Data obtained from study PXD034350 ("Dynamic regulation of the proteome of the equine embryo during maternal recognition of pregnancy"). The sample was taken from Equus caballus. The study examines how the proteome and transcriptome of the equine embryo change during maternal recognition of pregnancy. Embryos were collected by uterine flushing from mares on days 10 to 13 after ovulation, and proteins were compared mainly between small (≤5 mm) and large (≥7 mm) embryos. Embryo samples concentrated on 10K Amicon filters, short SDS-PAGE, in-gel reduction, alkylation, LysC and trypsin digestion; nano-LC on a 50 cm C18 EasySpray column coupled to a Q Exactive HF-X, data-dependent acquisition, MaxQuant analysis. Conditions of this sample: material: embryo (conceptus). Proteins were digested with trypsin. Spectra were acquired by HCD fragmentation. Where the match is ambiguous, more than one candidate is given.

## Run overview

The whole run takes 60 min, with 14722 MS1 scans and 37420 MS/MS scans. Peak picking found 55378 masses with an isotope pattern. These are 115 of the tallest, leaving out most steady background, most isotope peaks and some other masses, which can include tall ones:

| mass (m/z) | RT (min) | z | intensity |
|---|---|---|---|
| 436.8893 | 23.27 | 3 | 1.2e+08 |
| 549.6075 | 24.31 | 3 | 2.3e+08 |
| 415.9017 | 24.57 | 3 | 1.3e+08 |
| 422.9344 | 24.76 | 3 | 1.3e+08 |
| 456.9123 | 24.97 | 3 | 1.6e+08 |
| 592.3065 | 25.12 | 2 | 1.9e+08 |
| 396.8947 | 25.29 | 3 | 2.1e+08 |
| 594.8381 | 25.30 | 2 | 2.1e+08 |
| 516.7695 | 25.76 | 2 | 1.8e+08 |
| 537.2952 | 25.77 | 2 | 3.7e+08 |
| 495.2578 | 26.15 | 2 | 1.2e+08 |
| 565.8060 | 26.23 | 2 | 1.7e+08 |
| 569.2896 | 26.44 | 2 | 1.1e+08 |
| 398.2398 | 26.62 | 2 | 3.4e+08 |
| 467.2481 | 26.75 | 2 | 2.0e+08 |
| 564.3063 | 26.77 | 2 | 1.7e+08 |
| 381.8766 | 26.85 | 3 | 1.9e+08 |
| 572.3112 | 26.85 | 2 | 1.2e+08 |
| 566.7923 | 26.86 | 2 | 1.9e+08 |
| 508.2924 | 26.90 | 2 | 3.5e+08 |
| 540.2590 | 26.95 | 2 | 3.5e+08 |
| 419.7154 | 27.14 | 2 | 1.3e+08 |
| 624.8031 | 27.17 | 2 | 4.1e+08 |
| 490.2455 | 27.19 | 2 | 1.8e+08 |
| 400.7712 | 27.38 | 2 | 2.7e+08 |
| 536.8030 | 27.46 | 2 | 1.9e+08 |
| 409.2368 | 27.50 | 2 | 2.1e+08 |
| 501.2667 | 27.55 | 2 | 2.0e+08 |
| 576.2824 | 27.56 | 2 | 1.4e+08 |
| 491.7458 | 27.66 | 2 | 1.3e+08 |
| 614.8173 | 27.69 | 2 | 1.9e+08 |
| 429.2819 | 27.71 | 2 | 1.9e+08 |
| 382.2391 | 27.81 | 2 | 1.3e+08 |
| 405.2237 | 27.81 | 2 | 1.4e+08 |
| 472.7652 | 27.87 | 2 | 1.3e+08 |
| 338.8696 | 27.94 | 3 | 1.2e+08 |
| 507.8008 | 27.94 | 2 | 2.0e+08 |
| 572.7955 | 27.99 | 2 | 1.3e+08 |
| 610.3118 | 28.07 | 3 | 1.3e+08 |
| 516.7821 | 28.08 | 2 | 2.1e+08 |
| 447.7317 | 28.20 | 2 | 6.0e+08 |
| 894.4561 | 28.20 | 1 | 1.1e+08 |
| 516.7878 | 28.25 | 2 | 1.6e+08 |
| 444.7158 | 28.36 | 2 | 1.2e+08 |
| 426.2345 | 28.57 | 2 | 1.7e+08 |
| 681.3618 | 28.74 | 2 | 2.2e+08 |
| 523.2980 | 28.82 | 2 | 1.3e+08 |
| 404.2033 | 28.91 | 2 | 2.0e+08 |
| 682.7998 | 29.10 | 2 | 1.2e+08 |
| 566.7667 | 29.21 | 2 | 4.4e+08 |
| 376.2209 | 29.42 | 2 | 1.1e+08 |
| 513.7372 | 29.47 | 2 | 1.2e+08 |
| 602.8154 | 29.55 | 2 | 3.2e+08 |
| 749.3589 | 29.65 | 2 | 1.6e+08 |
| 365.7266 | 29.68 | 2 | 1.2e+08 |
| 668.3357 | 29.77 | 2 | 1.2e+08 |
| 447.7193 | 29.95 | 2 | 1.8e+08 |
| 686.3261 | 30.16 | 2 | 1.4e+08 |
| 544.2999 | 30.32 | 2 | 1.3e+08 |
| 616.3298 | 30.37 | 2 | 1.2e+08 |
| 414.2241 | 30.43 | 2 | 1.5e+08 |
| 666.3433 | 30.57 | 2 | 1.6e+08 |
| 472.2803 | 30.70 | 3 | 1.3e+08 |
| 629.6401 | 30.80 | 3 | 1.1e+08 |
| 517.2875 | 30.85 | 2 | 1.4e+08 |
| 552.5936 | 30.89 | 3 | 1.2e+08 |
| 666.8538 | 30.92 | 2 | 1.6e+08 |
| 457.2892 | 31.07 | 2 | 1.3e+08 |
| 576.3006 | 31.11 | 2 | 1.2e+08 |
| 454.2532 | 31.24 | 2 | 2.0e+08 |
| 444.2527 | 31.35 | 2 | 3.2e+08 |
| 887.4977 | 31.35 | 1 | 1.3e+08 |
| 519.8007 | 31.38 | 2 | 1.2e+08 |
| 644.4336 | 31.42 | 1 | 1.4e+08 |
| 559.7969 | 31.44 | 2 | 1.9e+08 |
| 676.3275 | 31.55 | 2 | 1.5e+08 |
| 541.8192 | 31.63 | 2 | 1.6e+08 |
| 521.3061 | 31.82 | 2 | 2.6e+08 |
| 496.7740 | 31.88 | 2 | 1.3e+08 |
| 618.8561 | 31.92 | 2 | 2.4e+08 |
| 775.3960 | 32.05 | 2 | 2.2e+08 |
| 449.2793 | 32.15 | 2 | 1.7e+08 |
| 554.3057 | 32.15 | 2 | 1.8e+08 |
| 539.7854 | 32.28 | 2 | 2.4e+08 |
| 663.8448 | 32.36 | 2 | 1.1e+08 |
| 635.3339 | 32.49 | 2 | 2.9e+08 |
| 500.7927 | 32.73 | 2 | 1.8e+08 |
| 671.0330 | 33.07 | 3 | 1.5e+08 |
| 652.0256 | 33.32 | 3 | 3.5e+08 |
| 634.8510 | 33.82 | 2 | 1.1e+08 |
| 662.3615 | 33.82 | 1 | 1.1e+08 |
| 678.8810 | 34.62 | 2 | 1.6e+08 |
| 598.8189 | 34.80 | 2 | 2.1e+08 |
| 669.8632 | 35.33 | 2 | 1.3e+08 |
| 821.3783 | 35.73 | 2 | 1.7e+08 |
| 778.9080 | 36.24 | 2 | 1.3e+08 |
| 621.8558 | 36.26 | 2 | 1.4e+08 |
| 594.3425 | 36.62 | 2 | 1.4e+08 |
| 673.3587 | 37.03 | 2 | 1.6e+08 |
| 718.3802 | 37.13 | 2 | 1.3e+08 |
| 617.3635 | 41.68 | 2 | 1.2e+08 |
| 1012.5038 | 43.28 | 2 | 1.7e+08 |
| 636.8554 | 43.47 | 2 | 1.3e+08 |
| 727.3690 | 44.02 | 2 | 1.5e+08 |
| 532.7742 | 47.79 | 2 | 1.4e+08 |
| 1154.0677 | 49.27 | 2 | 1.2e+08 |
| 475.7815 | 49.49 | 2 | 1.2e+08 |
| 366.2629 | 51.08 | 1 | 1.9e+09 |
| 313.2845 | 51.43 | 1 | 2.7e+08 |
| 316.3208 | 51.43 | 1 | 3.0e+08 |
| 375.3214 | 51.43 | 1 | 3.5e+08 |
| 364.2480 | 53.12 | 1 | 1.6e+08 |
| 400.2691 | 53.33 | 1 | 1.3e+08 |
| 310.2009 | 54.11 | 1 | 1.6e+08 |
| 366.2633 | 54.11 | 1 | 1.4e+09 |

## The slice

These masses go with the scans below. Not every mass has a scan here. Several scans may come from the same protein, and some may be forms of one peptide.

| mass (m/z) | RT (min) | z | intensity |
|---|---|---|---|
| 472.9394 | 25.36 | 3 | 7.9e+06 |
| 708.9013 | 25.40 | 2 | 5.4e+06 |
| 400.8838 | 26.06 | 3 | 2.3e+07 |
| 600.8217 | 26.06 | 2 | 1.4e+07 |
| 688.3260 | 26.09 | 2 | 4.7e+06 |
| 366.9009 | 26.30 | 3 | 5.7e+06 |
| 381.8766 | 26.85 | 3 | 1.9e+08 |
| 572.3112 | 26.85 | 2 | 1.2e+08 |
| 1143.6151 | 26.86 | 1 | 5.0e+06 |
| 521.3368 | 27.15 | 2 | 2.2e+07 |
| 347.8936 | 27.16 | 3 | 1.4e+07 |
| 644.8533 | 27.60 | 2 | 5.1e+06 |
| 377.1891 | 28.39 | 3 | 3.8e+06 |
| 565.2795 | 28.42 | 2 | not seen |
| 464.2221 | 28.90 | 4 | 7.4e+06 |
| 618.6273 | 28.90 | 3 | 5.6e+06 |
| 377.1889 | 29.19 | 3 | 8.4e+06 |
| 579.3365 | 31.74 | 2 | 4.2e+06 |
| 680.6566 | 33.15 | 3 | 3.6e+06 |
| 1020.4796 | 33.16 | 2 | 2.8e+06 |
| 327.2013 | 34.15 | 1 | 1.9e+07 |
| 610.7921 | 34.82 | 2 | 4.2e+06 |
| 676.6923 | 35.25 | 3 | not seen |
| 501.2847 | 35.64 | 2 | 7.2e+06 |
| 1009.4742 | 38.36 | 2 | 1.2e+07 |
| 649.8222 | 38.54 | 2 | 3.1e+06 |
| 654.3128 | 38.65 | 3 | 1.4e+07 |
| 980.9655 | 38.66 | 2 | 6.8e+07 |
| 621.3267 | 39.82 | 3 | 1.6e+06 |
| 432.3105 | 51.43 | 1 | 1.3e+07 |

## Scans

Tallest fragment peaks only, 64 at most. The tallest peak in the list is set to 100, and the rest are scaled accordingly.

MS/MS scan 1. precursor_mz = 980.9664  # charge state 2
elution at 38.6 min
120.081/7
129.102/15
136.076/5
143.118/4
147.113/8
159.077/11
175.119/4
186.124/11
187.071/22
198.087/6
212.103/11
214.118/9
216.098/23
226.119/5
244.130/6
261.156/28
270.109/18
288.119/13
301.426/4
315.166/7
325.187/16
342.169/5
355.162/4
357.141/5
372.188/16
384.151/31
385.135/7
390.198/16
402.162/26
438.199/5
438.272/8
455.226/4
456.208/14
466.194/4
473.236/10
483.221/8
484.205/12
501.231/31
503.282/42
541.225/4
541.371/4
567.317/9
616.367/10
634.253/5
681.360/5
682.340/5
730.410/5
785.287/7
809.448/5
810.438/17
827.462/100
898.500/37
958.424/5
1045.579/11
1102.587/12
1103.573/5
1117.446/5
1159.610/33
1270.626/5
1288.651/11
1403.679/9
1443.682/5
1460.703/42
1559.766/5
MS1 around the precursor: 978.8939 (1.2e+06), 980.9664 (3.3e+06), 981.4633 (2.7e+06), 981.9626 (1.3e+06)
Likeliest peptide: DATNVGDEGGFAPNILENK, confident
Protein: phosphopyruvate hydratase (ENO1, A0A3Q2IEM4)
Matched peaks:
147.113	y1
261.156	y2
390.198	y3
503.282	y4
616.367	y5
730.410	y6
827.462	y7
898.500	y8
1102.587	y10
1159.610	y11
1288.651	y12
1403.679	y13
1460.703	y14
1559.766	y15
187.071	b2
288.119	b3
402.162	b4
501.231	b5
129.102	y1-H2O
244.130	y2-NH3
372.188	y3-H2O
809.448	y7-H2O
810.438	y7-NH3
1443.682	y14-NH3
270.109	b3-H2O
384.151	b4-H2O
385.135	b4-NH3
483.221	b5-H2O
484.205	b5-NH3
541.225	b6-NH3
785.287	b8-NH3
1117.446	b12-NH3
159.077	a2
473.236	a5
186.124	NV-CO internal
198.087	TN-H2O internal
212.103	PN internal
214.118	NV internal
216.098	TN internal
315.166	TNV internal
325.187	PNI internal
438.272	PNIL internal
567.317	PNILE internal
681.360	PNILEN internal
120.081	F immonium

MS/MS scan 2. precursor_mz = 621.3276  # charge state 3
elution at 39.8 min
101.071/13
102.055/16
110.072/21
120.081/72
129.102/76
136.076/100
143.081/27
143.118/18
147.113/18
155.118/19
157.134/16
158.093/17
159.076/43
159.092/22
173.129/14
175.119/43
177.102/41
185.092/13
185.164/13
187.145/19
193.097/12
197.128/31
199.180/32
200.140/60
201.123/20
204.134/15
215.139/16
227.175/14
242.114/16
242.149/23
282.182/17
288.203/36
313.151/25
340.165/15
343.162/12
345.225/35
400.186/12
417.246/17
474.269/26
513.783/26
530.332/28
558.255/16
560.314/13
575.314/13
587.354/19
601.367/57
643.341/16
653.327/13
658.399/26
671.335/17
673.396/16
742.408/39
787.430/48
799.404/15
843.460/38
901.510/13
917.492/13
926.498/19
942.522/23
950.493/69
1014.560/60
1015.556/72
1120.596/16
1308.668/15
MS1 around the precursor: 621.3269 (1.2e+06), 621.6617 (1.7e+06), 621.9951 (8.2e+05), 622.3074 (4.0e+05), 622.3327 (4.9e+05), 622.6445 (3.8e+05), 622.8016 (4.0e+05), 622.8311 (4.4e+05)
Likeliest peptide: AAVPSGASTGIYE(cam)ALELR, leaning
Protein: phosphopyruvate hydratase (ENO1, A0A3Q2IEM4), if the peptide is right
Matched peaks:
175.119	y1
288.203	y2
417.246	y3
530.332	y4
601.367	y5
787.430	y6
950.493	y7
1120.596	y9
1308.668	y11
143.081	b2
242.149	b3
158.093	y1-NH3
242.114	PSG internal
313.151	PSGA internal
102.055	E immonium
136.076	Y immonium

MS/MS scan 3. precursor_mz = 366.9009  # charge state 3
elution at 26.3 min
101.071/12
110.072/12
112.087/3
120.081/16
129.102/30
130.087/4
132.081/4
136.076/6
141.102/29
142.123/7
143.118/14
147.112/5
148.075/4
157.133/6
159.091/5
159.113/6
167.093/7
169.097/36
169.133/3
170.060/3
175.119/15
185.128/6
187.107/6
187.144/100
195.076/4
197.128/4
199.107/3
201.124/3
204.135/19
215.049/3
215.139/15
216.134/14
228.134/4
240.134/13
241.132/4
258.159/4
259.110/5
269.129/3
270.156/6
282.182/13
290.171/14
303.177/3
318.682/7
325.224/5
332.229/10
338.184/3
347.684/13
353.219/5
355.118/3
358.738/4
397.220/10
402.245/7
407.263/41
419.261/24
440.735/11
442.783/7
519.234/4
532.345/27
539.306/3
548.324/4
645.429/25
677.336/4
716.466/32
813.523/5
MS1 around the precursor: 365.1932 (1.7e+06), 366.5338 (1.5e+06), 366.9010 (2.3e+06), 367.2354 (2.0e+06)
Likeliest peptide: TIAPALISK(cam)K, leaning or TIAPALISKK(cam), doubtful
Protein: phosphopyruvate hydratase (ENO1, A0A3Q2IEM4), if the peptide is right
Matched peaks (best match):
147.112	y1
332.229	y2
419.261	y3
532.345	y4
645.429	y5
716.466	y6
358.738	y6^2
813.523	y7
407.263	y7^2
442.783	y8^2
215.139	b2
129.102	y1-H2O
130.087	y1-NH3
197.128	b2-H2O
187.144	a2
141.102	AP-CO internal
157.133	IA-CO internal
169.097	AP internal
185.128	IA internal
201.124	IS internal
240.134	APA internal
282.182	IAP internal
353.219	IAPA internal

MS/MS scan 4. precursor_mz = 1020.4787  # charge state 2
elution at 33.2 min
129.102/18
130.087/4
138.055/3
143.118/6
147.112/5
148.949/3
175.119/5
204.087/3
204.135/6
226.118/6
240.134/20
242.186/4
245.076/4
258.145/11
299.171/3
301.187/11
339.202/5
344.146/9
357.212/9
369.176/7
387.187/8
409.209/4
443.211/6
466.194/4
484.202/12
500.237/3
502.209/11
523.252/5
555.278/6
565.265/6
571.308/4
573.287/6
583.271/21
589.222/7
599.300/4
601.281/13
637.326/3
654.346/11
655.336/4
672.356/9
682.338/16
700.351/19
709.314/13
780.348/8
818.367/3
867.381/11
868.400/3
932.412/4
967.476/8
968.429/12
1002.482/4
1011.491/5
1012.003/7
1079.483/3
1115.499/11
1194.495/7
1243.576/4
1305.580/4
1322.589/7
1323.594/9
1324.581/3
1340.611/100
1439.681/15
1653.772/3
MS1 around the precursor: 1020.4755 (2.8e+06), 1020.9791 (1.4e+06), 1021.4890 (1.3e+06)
Likeliest peptide: EKEDVVPQFTSAGENFDK, confident
Protein: Cytosol aminopeptidase (LAP3, A0A3Q2HRL1)
Matched peaks:
147.112	y1
409.209	y3
523.252	y4
709.314	y6
780.348	y7
867.381	y8
968.429	y9
1115.499	y10
1340.611	y12
1439.681	y13
1653.772	y15
258.145	b2
387.187	b3
502.209	b4
601.281	b5
700.351	b6
129.102	y1-H2O
130.087	y1-NH3
1322.589	y12-H2O
1323.594	y12-NH3
240.134	b2-H2O
369.176	b3-H2O
484.202	b4-H2O
583.271	b5-H2O
682.338	b6-H2O
573.287	a5
672.356	a6
226.118	PQ internal
245.076	ED internal
344.146	EDV internal
443.211	EDVV internal

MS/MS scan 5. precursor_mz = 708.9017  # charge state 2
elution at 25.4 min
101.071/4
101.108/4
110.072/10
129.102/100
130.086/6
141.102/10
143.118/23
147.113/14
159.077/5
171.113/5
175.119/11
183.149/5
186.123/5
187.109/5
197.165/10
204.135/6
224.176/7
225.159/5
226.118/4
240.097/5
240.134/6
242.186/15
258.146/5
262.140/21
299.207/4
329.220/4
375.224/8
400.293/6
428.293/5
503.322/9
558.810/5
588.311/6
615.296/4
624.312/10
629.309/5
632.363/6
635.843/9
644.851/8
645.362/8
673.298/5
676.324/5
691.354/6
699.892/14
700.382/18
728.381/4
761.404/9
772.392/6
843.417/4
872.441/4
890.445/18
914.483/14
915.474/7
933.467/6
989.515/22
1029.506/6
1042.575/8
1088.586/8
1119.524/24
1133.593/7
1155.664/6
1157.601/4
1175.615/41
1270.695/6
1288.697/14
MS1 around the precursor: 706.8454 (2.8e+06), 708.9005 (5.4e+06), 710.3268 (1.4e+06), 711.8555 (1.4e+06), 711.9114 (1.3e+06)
Likeliest peptide: KLSVVEQ(deam)EKIDK, confident
Protein: phosphopyruvate hydratase (ENO1, A0A3Q2IEM4)
Matched peaks:
147.113	y1
262.140	y2
375.224	y3
503.322	y4
632.363	y5
761.404	y6
890.445	y7
989.515	y8
1088.586	y9
1175.615	y10
588.311	y10^2
1288.697	y11
644.851	y11^2
242.186	b2
329.220	b3
428.293	b4
914.483	b8
1042.575	b9
1155.664	b10
1270.695	b11
635.843	b11^2
129.102	y1-H2O
130.086	y1-NH3
872.441	y7-H2O
1157.601	y10-H2O
224.176	b2-H2O
225.159	b2-NH3
101.108	a1
400.293	a4
699.892	precursor-H2O^2
700.382	precursor-NH3^2
187.109	SV internal
240.134	EK-H2O internal
258.146	EK internal

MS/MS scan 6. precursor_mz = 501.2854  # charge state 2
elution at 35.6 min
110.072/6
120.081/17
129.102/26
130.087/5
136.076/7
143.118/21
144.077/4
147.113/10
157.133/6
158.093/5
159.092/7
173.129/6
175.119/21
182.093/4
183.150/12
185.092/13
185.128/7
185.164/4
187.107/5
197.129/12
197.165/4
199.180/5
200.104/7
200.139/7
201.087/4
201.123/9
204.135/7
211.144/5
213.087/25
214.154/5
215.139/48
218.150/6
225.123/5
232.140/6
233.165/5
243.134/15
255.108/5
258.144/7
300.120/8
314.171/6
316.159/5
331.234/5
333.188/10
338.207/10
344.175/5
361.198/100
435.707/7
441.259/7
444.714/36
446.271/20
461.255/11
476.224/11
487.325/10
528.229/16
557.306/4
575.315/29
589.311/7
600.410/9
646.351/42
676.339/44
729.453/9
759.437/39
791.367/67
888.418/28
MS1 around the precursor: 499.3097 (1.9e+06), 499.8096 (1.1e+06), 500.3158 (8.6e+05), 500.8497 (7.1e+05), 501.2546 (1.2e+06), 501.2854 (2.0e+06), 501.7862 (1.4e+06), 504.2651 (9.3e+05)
Likeliest peptide: EILAELTGR, confident
Protein: Pyruvate dehydrogenase E1 component subunit alpha (PDHA1, F6WQM7)
Matched peaks:
175.119	y1
232.140	y2
333.188	y3
446.271	y4
575.315	y5
646.351	y6
759.437	y7
243.134	b2
158.093	y1-NH3
316.159	y3-NH3
557.306	y5-H2O
225.123	b2-H2O
338.207	b3-H2O
215.139	a2
314.171	LAE internal
Another precursor seems to contribute: LPDSLDWR, charge 2, m/z 501.26; its peaks: b2 211.144, y2 361.198, y3 476.224, y4 589.311, y5 676.339, y6 791.367, y7 888.418

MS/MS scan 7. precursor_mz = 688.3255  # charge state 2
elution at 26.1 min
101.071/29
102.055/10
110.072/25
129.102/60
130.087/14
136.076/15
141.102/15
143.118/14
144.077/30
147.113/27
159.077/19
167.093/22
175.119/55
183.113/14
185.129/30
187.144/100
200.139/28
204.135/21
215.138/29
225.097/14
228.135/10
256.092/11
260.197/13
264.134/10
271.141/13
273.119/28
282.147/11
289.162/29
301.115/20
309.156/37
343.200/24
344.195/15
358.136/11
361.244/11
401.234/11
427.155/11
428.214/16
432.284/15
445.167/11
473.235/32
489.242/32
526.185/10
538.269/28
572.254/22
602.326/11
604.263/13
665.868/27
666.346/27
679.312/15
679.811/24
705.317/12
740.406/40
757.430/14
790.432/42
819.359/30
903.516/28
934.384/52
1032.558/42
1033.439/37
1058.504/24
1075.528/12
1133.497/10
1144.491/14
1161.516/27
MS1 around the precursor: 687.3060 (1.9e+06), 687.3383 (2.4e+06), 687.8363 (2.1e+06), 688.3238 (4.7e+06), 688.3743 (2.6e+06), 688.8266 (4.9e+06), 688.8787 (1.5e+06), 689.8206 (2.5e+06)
Likeliest peptide: TIQVDNTDAE(cam)GR, tentative
Protein: Cytosol aminopeptidase (LAP3, A0A3Q2HRL1), if the peptide is right
Matched peaks:
175.119	y1
489.242	y4
604.263	y5
705.317	y6
819.359	y7
934.384	y8
1033.439	y9
1161.516	y10
215.138	b2
343.200	b3
1144.491	b10
572.254	y10-H2O^2
187.144	a2
679.312	precursor-H2O^2
679.811	precursor-NH3^2
101.071	Q immonium

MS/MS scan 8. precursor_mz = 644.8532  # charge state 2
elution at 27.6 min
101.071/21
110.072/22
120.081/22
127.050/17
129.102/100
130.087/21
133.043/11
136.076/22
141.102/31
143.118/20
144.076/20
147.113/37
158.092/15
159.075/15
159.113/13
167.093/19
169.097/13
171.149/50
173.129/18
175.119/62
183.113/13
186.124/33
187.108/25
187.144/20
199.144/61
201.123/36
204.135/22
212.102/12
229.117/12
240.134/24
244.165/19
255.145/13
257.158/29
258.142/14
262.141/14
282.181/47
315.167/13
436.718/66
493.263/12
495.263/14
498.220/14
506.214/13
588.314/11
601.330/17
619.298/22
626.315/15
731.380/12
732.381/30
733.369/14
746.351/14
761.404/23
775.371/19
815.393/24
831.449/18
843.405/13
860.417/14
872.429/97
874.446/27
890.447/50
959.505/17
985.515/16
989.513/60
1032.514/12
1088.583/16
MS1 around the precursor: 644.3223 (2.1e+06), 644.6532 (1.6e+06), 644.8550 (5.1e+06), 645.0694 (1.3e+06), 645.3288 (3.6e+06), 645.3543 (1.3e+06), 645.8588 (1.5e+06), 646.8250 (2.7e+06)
Compared with scan 5, this peptide measures about 128.10 Da lighter. Shared peaks include scan 5's y1, y2, y6, y7, y8, y9 and y10^2. Shifted by that mass: scan 5's b3 to 201.123 (b2 here).
Likeliest peptide: LSVVEQ(deam)EKIDK, fairly confident
Protein: phosphopyruvate hydratase (ENO1, A0A3Q2IEM4)
Matched peaks:
147.113	y1
262.141	y2
761.404	y6
890.447	y7
989.513	y8
495.263	y8^2
1088.583	y9
588.314	y10^2
201.123	b2
129.102	y1-H2O
130.087	y1-NH3
872.429	y7-H2O
436.718	y7-H2O^2
183.113	b2-H2O
282.181	b3-H2O
173.129	a2

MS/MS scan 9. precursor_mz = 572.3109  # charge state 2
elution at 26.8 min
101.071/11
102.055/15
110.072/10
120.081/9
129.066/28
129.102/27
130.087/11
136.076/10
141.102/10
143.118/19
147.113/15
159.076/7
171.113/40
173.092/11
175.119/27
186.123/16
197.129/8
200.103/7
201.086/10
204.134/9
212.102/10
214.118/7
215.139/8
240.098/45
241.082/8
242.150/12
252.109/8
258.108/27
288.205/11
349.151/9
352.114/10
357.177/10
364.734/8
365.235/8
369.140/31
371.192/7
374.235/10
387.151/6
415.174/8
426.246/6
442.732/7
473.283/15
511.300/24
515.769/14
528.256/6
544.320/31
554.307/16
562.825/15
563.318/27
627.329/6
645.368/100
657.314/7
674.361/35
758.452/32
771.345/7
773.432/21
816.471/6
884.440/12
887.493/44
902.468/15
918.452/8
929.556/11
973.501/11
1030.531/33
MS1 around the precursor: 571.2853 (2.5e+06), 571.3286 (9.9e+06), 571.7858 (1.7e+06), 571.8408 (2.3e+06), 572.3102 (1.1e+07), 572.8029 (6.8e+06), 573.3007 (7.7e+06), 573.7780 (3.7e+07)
Likeliest peptide: IGAEVYHNLK, confident
Protein: phosphopyruvate hydratase (ENO1, A0A3Q2IEM4)
Matched peaks:
147.113	y1
374.235	y3
511.300	y4
674.361	y5
773.432	y6
902.468	y7
973.501	y8
1030.531	y9
515.769	y9^2
171.113	b2
242.150	b3
371.192	b4
129.102	y1-H2O
130.087	y1-NH3
442.732	y7-H2O^2
143.118	a2
240.098	GAE-H2O internal
258.108	GAE internal
357.177	GAEV internal
415.174	YHN internal
528.256	YHNL internal
102.055	E immonium
110.072	H immonium
136.076	Y immonium

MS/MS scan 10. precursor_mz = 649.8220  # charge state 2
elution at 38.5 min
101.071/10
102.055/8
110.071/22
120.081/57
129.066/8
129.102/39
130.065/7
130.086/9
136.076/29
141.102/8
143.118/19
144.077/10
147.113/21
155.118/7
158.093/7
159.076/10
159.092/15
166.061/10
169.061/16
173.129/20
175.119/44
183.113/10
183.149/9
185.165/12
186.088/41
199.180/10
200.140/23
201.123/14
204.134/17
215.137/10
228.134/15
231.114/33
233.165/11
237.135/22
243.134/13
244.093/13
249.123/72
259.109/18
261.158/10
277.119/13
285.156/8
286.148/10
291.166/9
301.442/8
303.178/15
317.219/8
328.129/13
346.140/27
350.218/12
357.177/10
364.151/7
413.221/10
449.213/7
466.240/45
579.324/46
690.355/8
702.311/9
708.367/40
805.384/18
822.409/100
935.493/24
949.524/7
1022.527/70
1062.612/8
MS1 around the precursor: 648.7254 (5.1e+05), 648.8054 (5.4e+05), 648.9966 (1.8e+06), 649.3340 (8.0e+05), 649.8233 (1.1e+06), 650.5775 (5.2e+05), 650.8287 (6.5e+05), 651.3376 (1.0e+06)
Likeliest peptide: EFSLNELYQR, confident
Protein: Thioredoxin-related transmembrane protein 2 (TMX2, F7DNF2)
Matched peaks:
175.119	y1
303.178	y2
466.240	y3
579.324	y4
708.367	y5
822.409	y6
935.493	y7
1022.527	y8
277.119	b2
364.151	b3
158.093	y1-NH3
286.148	y2-NH3
449.213	y3-NH3
690.355	y5-H2O
805.384	y6-NH3
259.109	b2-H2O
346.140	b3-H2O
702.311	b6-H2O
102.055	a1
249.123	a2
173.129	SL-CO internal
183.113	SL-H2O internal
200.140	LN-CO internal
201.123	SL internal
215.137	EL-CO internal
228.134	LN internal
243.134	EL internal
244.093	NE internal
357.177	LNE internal
101.071	Q immonium
120.081	F immonium
136.076	Y immonium

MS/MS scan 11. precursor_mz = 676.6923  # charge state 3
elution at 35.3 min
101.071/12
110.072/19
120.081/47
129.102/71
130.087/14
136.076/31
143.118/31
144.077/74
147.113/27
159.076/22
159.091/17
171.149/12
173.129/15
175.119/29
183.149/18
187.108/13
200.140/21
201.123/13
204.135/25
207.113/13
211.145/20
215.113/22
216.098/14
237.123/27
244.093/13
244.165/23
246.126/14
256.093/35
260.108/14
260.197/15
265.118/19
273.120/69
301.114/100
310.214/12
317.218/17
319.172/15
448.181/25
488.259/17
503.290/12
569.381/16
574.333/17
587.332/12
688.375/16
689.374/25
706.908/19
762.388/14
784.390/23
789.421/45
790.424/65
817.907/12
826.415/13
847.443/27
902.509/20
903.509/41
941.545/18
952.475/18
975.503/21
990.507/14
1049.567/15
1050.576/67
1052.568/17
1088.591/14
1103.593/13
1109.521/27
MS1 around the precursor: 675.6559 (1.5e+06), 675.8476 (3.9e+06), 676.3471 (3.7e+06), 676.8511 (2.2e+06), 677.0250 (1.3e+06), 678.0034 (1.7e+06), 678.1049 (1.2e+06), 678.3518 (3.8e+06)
Likeliest peptide: VC(cam)ENIPIVLC(cam)GNKVD(cam)IK, doubtful or VC(cam)ENIPIVLC(cam)GNK(cam)VDIK, doubtful
Protein: GTP-binding nuclear protein Ran (RAN, A0A3Q2HC57), if the peptide is right
Matched peaks (best match):
147.113	y1
260.197	y2
990.507	y8
1103.593	y9
706.908	y12^2
260.108	b2
826.415	b7
129.102	y1-H2O
130.087	y1-NH3

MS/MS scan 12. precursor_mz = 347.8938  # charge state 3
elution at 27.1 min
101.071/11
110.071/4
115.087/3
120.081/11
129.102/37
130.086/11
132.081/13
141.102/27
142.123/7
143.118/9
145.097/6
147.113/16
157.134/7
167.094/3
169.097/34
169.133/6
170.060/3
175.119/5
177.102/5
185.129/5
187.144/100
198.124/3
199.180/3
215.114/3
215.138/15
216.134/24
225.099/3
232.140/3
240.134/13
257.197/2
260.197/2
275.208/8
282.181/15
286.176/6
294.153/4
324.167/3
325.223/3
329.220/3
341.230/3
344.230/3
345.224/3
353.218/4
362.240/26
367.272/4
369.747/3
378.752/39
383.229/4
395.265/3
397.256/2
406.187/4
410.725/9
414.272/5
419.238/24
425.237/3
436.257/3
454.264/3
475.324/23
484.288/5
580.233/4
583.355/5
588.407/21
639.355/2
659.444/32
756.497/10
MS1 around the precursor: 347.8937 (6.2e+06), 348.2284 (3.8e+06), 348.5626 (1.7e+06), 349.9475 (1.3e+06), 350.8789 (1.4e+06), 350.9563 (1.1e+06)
Likeliest peptide: TIAPALISKK, confident
Protein: phosphopyruvate hydratase (ENO1, A0A3Q2IEM4)
Matched peaks:
147.113	y1
275.208	y2
362.240	y3
475.324	y4
588.407	y5
659.444	y6
756.497	y7
378.752	y7^2
414.272	y8^2
215.138	b2
286.176	b3
383.229	b4
454.264	b5
129.102	y1-H2O
130.086	y1-NH3
257.197	y2-H2O
344.230	y3-H2O
369.747	y7-H2O^2
436.257	b5-H2O
187.144	a2
141.102	AP-CO internal
157.134	IA-CO internal
169.097	AP internal
185.129	IA internal
198.124	SK-H2O internal
216.134	SK internal
240.134	APA internal
282.181	IAP internal
329.220	ISK internal
353.218	IAPA internal
395.265	PALI internal

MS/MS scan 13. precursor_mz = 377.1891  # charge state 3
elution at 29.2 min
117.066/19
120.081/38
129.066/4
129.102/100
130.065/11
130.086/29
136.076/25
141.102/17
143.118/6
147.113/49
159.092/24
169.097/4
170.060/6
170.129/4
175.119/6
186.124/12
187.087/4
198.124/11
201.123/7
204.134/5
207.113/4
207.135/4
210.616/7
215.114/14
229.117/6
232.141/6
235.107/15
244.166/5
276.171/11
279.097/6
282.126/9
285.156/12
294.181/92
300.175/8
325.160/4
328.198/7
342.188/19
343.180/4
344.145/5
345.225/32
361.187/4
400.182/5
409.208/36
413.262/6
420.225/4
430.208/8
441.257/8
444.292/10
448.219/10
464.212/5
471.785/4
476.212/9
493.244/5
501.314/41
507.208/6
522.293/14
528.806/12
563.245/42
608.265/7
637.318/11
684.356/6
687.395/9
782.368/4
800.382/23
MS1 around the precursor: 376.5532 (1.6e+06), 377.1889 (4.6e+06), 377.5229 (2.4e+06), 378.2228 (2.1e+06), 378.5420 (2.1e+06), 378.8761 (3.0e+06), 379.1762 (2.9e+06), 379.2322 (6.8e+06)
Likeliest peptide: (cam)-SGKYDLDFK, leaning or SGK(cam)YDLDFK, doubtful
Protein: phosphopyruvate hydratase (ENO1, A0A3Q2IEM4), if the peptide is right
Matched peaks (best match):
147.113	y1
294.181	y2
409.208	y3
522.293	y4
637.318	y5
800.382	y6
493.244	b4
608.265	b5
129.102	y1-H2O
130.086	y1-NH3
276.171	y2-H2O
782.368	y6-H2O
476.212	b4-NH3
117.066	a1
344.145	DLD internal
464.212	GKYD internal
507.208	YDLD internal
120.081	F immonium
136.076	Y immonium

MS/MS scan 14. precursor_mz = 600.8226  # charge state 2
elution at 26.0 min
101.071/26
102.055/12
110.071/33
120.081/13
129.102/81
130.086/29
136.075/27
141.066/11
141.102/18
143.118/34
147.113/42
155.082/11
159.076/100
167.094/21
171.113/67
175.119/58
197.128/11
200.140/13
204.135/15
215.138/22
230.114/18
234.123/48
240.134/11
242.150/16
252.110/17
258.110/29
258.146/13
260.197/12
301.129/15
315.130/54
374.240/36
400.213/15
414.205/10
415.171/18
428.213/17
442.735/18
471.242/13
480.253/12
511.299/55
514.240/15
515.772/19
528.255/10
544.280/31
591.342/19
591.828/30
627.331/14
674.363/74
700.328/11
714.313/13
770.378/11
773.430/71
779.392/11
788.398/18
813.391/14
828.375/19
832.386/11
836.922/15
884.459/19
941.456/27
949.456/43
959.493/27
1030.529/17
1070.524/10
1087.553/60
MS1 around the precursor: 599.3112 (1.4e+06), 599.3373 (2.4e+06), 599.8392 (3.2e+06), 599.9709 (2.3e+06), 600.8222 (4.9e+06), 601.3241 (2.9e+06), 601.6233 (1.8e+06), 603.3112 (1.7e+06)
Against scan 9, this peptide measures about 57.02 Da heavier. The peaks in common include scan 9's b2, b3, y1, y3, y4, y5 and y6. Moved by the same mass, divided by the ion's charge: scan 9's b4 to 428.213, y7 to 959.493, y8 to 1030.529, y9 to 1087.553, y9^2 to 544.280.
Likeliest peptide: IGAE(cam)VYHNLK, fairly confident
Protein: phosphopyruvate hydratase (ENO1, A0A3Q2IEM4)
Matched peaks:
147.113	y1
260.197	y2
374.240	y3
511.299	y4
674.363	y5
773.430	y6
959.493	y7
480.253	y7^2
1030.529	y8
515.772	y8^2
1087.553	y9
544.280	y9^2
171.113	b2
242.150	b3
428.213	b4
414.205	b7^2
941.456	b8
129.102	y1-H2O
130.086	y1-NH3
471.242	y7-H2O^2
1070.524	y9-NH3
143.118	a2
230.114	AE(cam)-CO internal
252.110	HN internal
258.110	AE(cam) internal
301.129	YH internal
315.130	GAE(cam) internal
415.171	YHN internal
514.240	VYHN internal
528.255	YHNL internal
110.071	H immonium
136.075	Y immonium

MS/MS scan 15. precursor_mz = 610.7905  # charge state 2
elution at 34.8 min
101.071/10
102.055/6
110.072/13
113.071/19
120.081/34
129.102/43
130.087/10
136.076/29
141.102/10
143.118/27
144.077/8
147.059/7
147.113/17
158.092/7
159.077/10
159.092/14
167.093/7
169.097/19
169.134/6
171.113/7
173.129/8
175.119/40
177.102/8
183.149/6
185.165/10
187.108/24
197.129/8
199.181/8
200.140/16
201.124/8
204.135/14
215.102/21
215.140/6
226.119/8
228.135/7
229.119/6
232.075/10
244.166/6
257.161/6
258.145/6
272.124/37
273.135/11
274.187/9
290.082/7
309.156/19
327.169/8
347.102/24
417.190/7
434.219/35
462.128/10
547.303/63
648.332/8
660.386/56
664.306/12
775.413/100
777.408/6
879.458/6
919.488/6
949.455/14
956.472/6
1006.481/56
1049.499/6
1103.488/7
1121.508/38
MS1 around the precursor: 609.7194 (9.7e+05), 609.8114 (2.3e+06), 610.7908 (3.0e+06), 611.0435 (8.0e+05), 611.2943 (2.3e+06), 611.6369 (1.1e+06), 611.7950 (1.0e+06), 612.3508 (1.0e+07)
Likeliest peptide: VDGMD(cam)VLC(cam)VR, leaning or VDGM(cam)DVLC(cam)VR, doubtful
Protein: a variant or close relative of Pyruvate dehydrogenase E1 component subunit alpha (PDHA1, F6WQM7), if the peptide is right
Matched peaks (best match):
175.119	y1
274.187	y2
434.219	y3
547.303	y4
949.455	y7
1006.481	y8
1121.508	y9
215.102	b2
272.124	b3
158.092	y1-NH3
257.161	y2-NH3
417.190	y3-NH3
1103.488	y9-H2O
187.108	a2

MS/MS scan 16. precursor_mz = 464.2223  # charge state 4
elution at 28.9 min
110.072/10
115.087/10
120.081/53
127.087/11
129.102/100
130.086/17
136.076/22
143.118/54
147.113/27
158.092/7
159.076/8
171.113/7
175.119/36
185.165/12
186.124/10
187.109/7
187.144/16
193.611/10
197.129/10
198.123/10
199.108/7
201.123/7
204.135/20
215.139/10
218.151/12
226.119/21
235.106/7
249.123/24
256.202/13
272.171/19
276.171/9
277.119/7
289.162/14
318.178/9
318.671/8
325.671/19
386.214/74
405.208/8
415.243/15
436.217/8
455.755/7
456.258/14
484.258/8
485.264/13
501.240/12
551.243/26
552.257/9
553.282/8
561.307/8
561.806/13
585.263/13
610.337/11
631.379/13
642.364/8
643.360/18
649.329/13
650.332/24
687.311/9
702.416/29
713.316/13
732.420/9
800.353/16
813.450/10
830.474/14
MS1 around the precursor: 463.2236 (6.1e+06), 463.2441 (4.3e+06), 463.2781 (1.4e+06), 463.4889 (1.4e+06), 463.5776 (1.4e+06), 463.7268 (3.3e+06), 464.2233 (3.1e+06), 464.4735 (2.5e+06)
Likeliest peptide: SGKYDLDFKSPDDPNR, confident
Protein: phosphopyruvate hydratase (ENO1, A0A3Q2IEM4)
Matched peaks:
175.119	y1
289.162	y2
386.214	y3
193.611	y3^2
501.240	y4
713.316	y6
800.353	y7
436.217	b4
551.243	b5
158.092	y1-NH3
120.081	F immonium
136.076	Y immonium

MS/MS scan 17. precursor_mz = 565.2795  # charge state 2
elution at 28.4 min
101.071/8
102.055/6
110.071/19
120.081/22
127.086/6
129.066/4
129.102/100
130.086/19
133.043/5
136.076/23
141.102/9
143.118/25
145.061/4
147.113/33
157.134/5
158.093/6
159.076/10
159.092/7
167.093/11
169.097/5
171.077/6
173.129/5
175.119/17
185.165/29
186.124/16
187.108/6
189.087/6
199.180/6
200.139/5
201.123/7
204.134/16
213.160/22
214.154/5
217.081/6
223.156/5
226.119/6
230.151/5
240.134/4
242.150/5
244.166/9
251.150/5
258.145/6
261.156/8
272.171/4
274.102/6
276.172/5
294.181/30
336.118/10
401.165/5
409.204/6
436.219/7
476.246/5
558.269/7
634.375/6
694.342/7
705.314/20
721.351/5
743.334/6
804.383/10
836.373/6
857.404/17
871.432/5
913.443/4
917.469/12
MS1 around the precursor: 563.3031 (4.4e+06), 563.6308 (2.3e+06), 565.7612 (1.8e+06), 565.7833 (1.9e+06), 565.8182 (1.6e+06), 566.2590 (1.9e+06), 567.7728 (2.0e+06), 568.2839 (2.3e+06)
Likeliest peptide: SGKYD(cam)LDFK, leaning
Protein: phosphopyruvate hydratase (ENO1, A0A3Q2IEM4), if the peptide is right
Matched peaks:
147.113	y1
294.181	y2
409.204	y3
694.342	y5
857.404	y6
145.061	b2
436.219	b4
721.351	b6
836.373	b7
129.102	y1-H2O
130.086	y1-NH3
276.172	y2-H2O
401.165	D(cam)LD internal
120.081	F immonium
136.076	Y immonium

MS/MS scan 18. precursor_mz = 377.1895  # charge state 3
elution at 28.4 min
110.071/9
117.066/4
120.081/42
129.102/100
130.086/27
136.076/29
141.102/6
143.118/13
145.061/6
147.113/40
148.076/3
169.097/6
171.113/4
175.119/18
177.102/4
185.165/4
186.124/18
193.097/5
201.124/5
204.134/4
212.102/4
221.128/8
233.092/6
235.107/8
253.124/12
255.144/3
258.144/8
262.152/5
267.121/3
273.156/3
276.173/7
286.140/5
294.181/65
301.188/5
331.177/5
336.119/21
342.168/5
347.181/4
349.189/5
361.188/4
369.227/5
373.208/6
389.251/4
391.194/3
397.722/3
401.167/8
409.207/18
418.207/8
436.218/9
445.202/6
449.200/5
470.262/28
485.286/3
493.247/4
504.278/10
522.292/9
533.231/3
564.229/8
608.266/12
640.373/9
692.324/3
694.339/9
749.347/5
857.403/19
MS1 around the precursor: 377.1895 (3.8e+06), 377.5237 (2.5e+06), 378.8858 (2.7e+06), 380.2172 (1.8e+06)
Likeliest peptide: SGKYD(cam)LDFK, fairly confident
Protein: phosphopyruvate hydratase (ENO1, A0A3Q2IEM4)
Matched peaks:
147.113	y1
294.181	y2
409.207	y3
522.292	y4
694.339	y5
857.403	y6
145.061	b2
273.156	b3
436.218	b4
608.266	b5
129.102	y1-H2O
130.086	y1-NH3
276.173	y2-H2O
391.194	y3-H2O
504.278	y4-H2O
255.144	b3-H2O
418.207	b4-H2O
117.066	a2
186.124	GK internal
258.144	D(cam)L-CO internal
286.140	D(cam)L internal
336.119	YD(cam) internal
349.189	GKY internal
401.167	D(cam)LD internal
449.200	YD(cam)L internal
564.229	YD(cam)LD internal
120.081	F immonium
136.076	Y immonium

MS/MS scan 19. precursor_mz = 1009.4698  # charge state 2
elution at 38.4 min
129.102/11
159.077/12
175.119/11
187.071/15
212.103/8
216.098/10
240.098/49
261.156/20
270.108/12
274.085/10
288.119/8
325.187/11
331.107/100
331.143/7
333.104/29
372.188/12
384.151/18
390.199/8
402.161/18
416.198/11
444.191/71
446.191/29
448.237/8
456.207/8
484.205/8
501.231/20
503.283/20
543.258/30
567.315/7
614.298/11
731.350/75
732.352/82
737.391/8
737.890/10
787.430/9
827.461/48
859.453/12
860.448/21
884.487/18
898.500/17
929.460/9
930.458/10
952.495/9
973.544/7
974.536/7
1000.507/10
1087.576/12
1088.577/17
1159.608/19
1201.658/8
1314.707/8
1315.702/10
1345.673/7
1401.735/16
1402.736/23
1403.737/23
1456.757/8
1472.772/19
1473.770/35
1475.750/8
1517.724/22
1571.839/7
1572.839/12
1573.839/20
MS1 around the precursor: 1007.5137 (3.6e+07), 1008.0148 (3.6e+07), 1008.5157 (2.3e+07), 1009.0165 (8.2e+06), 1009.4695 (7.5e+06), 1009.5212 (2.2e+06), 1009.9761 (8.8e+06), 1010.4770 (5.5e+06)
Likeliest peptide: DATNVGDE(cam)GGFAPNILENK, doubtful
Protein: phosphopyruvate hydratase (ENO1, A0A3Q2IEM4), if the peptide is right
Matched peaks:
261.156	y2
390.199	y3
503.283	y4
827.461	y7
898.500	y8
1159.608	y11
1345.673	y12
1517.724	y14
187.071	b2
288.119	b3
402.161	b4
501.231	b5
129.102	y1-H2O
372.188	y3-H2O
270.108	b3-H2O
384.151	b4-H2O
484.205	b5-NH3
159.077	a2
325.187	PNI internal
567.315	PNILE internal

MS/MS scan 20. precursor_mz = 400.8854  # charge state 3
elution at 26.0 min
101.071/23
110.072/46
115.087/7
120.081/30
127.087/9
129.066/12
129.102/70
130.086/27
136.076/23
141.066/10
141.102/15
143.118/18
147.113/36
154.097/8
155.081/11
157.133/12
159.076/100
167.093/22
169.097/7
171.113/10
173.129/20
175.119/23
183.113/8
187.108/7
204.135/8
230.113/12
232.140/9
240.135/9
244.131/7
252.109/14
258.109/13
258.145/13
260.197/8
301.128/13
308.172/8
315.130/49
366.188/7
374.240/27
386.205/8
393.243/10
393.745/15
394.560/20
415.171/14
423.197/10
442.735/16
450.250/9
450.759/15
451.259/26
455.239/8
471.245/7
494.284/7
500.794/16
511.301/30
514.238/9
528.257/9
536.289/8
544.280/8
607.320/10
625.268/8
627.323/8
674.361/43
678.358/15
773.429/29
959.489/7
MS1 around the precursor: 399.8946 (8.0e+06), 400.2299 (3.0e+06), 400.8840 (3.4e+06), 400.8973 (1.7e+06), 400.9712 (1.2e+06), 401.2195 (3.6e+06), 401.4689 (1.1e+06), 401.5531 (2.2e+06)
Same neutral mass as scan 14, in a different charge state and at about the same time. Recurring here: that scan's y1, y2, y3, y4, y5, y6, y7 and y9^2.
Likeliest peptide: IGAE(cam)VYHNLK, fairly confident
Protein: phosphopyruvate hydratase (ENO1, A0A3Q2IEM4)
Matched peaks:
147.113	y1
260.197	y2
374.240	y3
511.301	y4
674.361	y5
773.429	y6
959.489	y7
544.280	y9^2
171.113	b2
129.102	y1-H2O
130.086	y1-NH3
471.245	y7-H2O^2
143.118	a2
315.130	GAE(cam) internal
415.171	YHN internal
514.238	VYHN internal
528.257	YHNL internal
110.072	H immonium
136.076	Y immonium

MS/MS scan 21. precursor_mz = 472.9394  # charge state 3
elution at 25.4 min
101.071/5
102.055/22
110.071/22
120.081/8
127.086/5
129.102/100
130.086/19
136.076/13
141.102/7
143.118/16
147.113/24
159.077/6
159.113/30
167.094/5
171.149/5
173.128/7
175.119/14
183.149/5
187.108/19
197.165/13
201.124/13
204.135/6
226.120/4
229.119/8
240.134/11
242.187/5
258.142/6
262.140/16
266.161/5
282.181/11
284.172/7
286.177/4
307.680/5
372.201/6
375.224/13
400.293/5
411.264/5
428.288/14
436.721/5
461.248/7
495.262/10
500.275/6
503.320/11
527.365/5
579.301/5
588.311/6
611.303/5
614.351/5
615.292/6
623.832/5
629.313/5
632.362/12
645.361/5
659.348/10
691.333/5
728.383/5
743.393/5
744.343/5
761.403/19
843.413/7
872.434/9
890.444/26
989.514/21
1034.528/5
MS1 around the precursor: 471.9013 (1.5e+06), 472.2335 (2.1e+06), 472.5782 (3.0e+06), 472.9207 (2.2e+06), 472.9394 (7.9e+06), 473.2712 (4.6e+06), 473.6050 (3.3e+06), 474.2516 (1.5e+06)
Same neutral mass as scan 5, in a different charge state and at about the same time. Recurring here: that scan's y2, y3, y4, y5, y6, y7, y8 and y10^2.
Likeliest peptide: KLSVVEQ(deam)EKIDK, fairly confident
Protein: phosphopyruvate hydratase (ENO1, A0A3Q2IEM4)
Matched peaks:
147.113	y1
262.140	y2
375.224	y3
503.320	y4
632.362	y5
761.403	y6
890.444	y7
989.514	y8
495.262	y8^2
588.311	y10^2
242.187	b2
428.288	b4
129.102	y1-H2O
130.086	y1-NH3
614.351	y5-H2O
307.680	y5-H2O^2
743.393	y6-H2O
372.201	y6-H2O^2
872.434	y7-H2O
436.721	y7-H2O^2
579.301	y10-H2O^2
411.264	b4-NH3
400.293	a4
286.177	SVV internal
500.275	Q(deam)EKI internal
102.055	E immonium

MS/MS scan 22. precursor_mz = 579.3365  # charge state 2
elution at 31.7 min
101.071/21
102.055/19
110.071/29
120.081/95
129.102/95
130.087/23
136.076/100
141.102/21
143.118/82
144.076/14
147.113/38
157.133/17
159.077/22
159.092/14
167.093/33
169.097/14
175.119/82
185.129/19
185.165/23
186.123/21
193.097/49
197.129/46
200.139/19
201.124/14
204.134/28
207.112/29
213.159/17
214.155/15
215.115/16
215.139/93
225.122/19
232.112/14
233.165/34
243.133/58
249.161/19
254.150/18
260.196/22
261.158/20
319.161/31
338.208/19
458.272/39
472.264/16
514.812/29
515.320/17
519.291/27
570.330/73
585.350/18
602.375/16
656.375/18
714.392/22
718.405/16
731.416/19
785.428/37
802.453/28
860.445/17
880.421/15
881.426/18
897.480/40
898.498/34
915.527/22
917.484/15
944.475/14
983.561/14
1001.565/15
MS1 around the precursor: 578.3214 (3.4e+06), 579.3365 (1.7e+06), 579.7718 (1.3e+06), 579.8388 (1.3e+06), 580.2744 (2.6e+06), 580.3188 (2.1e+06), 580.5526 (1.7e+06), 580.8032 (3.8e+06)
Relative to scan 6, the neutral mass is about 156.10 Da heavier. The peaks in common include scan 6's b2 and y1. Moved by the same mass: that scan's y4 to 602.375 (y5 here), y5 to 731.416 (y6 here), y6 to 802.453 (y7 here), y7 to 915.527 (y8 here).
Likeliest peptide: EILAELTGRR, confident
Protein: Pyruvate dehydrogenase E1 component subunit alpha (PDHA1, F6WQM7)
Matched peaks:
175.119	y1
602.375	y5
731.416	y6
802.453	y7
915.527	y8
458.272	y8^2
514.812	y9^2
243.133	b2
983.561	b9
472.264	y4-NH3
585.350	y5-NH3
714.392	y6-NH3
785.428	y7-NH3
898.498	y8-NH3
225.122	b2-H2O
338.208	b3-H2O
102.055	a1
215.139	a2
570.330	precursor-H2O^2

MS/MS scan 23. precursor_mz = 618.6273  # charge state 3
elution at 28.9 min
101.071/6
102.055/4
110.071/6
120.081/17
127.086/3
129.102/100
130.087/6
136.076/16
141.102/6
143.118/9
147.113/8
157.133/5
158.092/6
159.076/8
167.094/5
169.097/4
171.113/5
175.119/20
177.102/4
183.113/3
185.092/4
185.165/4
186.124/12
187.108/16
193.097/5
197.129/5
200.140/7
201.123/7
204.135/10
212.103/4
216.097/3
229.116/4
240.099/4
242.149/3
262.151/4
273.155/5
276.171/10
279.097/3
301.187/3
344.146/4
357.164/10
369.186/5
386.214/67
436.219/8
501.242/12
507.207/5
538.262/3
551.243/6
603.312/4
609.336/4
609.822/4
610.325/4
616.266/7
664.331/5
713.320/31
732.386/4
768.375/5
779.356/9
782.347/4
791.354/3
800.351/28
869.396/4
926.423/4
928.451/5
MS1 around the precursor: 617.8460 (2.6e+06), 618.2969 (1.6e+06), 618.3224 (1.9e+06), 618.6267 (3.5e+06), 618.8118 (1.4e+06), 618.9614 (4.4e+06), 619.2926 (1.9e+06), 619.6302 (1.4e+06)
Same neutral mass as scan 16, in a different charge state and at about the same time. Shared peaks include scan 16's b4, b5, y1, y3, y4, y6 and y7.
Likeliest peptide: SGKYDLDFKSPDDPNR, confident
Protein: phosphopyruvate hydratase (ENO1, A0A3Q2IEM4)
Matched peaks:
175.119	y1
386.214	y3
501.242	y4
616.266	y5
713.320	y6
357.164	y6^2
800.351	y7
928.451	y8
538.262	y9^2
791.354	y13^2
273.155	b3
436.219	b4
551.243	b5
664.331	b6
779.356	b7
926.423	b8
158.092	y1-NH3
369.186	y3-NH3
782.347	y7-H2O
185.092	SP internal
186.124	GK internal
201.123	DL-CO internal
212.103	PN internal
229.116	DL internal
276.171	FK internal
279.097	YD internal
344.146	DLD internal
507.207	YDLD internal
120.081	F immonium
136.076	Y immonium

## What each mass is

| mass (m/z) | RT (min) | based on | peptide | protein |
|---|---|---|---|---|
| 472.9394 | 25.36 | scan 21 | KLSVVEQ(deam)EKIDK | ENO1 |
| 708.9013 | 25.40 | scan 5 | KLSVVEQ(deam)EKIDK | ENO1 |
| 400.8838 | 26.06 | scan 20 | IGAE(cam)VYHNLK | ENO1 |
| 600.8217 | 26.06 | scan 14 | IGAE(cam)VYHNLK | ENO1 |
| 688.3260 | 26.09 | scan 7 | TIQVDNTDAE(cam)GR (only a guess) | LAP3, if the peptide is right |
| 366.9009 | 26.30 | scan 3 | TIAPALISK(cam)K (uncertain) | ENO1, if the peptide is right |
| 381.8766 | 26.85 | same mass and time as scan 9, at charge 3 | IGAEVYHNLK | ENO1 |
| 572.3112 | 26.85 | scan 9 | IGAEVYHNLK | ENO1 |
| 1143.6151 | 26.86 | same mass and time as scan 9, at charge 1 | IGAEVYHNLK | ENO1 |
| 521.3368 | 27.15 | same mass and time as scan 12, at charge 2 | TIAPALISKK | ENO1 |
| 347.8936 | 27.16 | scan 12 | TIAPALISKK | ENO1 |
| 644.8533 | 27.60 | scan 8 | LSVVEQ(deam)EKIDK | ENO1 |
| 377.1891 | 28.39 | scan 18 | SGKYD(cam)LDFK | ENO1 |
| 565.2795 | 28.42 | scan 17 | SGKYD(cam)LDFK (uncertain) | ENO1, if the peptide is right |
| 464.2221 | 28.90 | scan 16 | SGKYDLDFKSPDDPNR | ENO1 |
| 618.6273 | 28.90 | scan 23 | SGKYDLDFKSPDDPNR | ENO1 |
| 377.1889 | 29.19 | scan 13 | (cam)-SGKYDLDFK (uncertain) | ENO1, if the peptide is right |
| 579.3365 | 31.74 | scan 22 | EILAELTGRR | PDHA1 |
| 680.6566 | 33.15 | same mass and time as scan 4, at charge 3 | EKEDVVPQFTSAGENFDK | LAP3 |
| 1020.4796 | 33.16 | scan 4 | EKEDVVPQFTSAGENFDK | LAP3 |
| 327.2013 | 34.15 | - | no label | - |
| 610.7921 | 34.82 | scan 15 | VDGMD(cam)VLC(cam)VR (uncertain) | a variant or close relative of PDHA1, if the peptide is right |
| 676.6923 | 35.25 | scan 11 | VC(cam)ENIPIVLC(cam)GNKVD(cam)IK (only a guess) | RAN, if the peptide is right |
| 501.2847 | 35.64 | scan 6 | EILAELTGR | PDHA1 |
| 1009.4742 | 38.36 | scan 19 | DATNVGDE(cam)GGFAPNILENK (only a guess) | ENO1, if the peptide is right |
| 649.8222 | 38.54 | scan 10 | EFSLNELYQR | TMX2 |
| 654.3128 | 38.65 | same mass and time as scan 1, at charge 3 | DATNVGDEGGFAPNILENK | ENO1 |
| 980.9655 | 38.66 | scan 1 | DATNVGDEGGFAPNILENK | ENO1 |
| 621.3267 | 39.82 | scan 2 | AAVPSGASTGIYE(cam)ALELR (uncertain) | ENO1, if the peptide is right |
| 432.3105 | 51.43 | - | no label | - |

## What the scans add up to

- Scans 1, 5, 8, 9, 12, 14, 16, 18, 20, 21 and 23: 7 peptides of phosphopyruvate hydratase (ENO1, A0A3Q2IEM4). These scans cover residues 195-215, 307-316, 326-344 and 377-392 of its 557 residues. Scans 2, 3, 13, 17 and 19 may belong here too.
- Scans 6 and 22: 2 peptides of Pyruvate dehydrogenase E1 component subunit alpha (PDHA1, F6WQM7). These scans cover residues 140-149 of its 397 residues. Scan 15 may belong here too.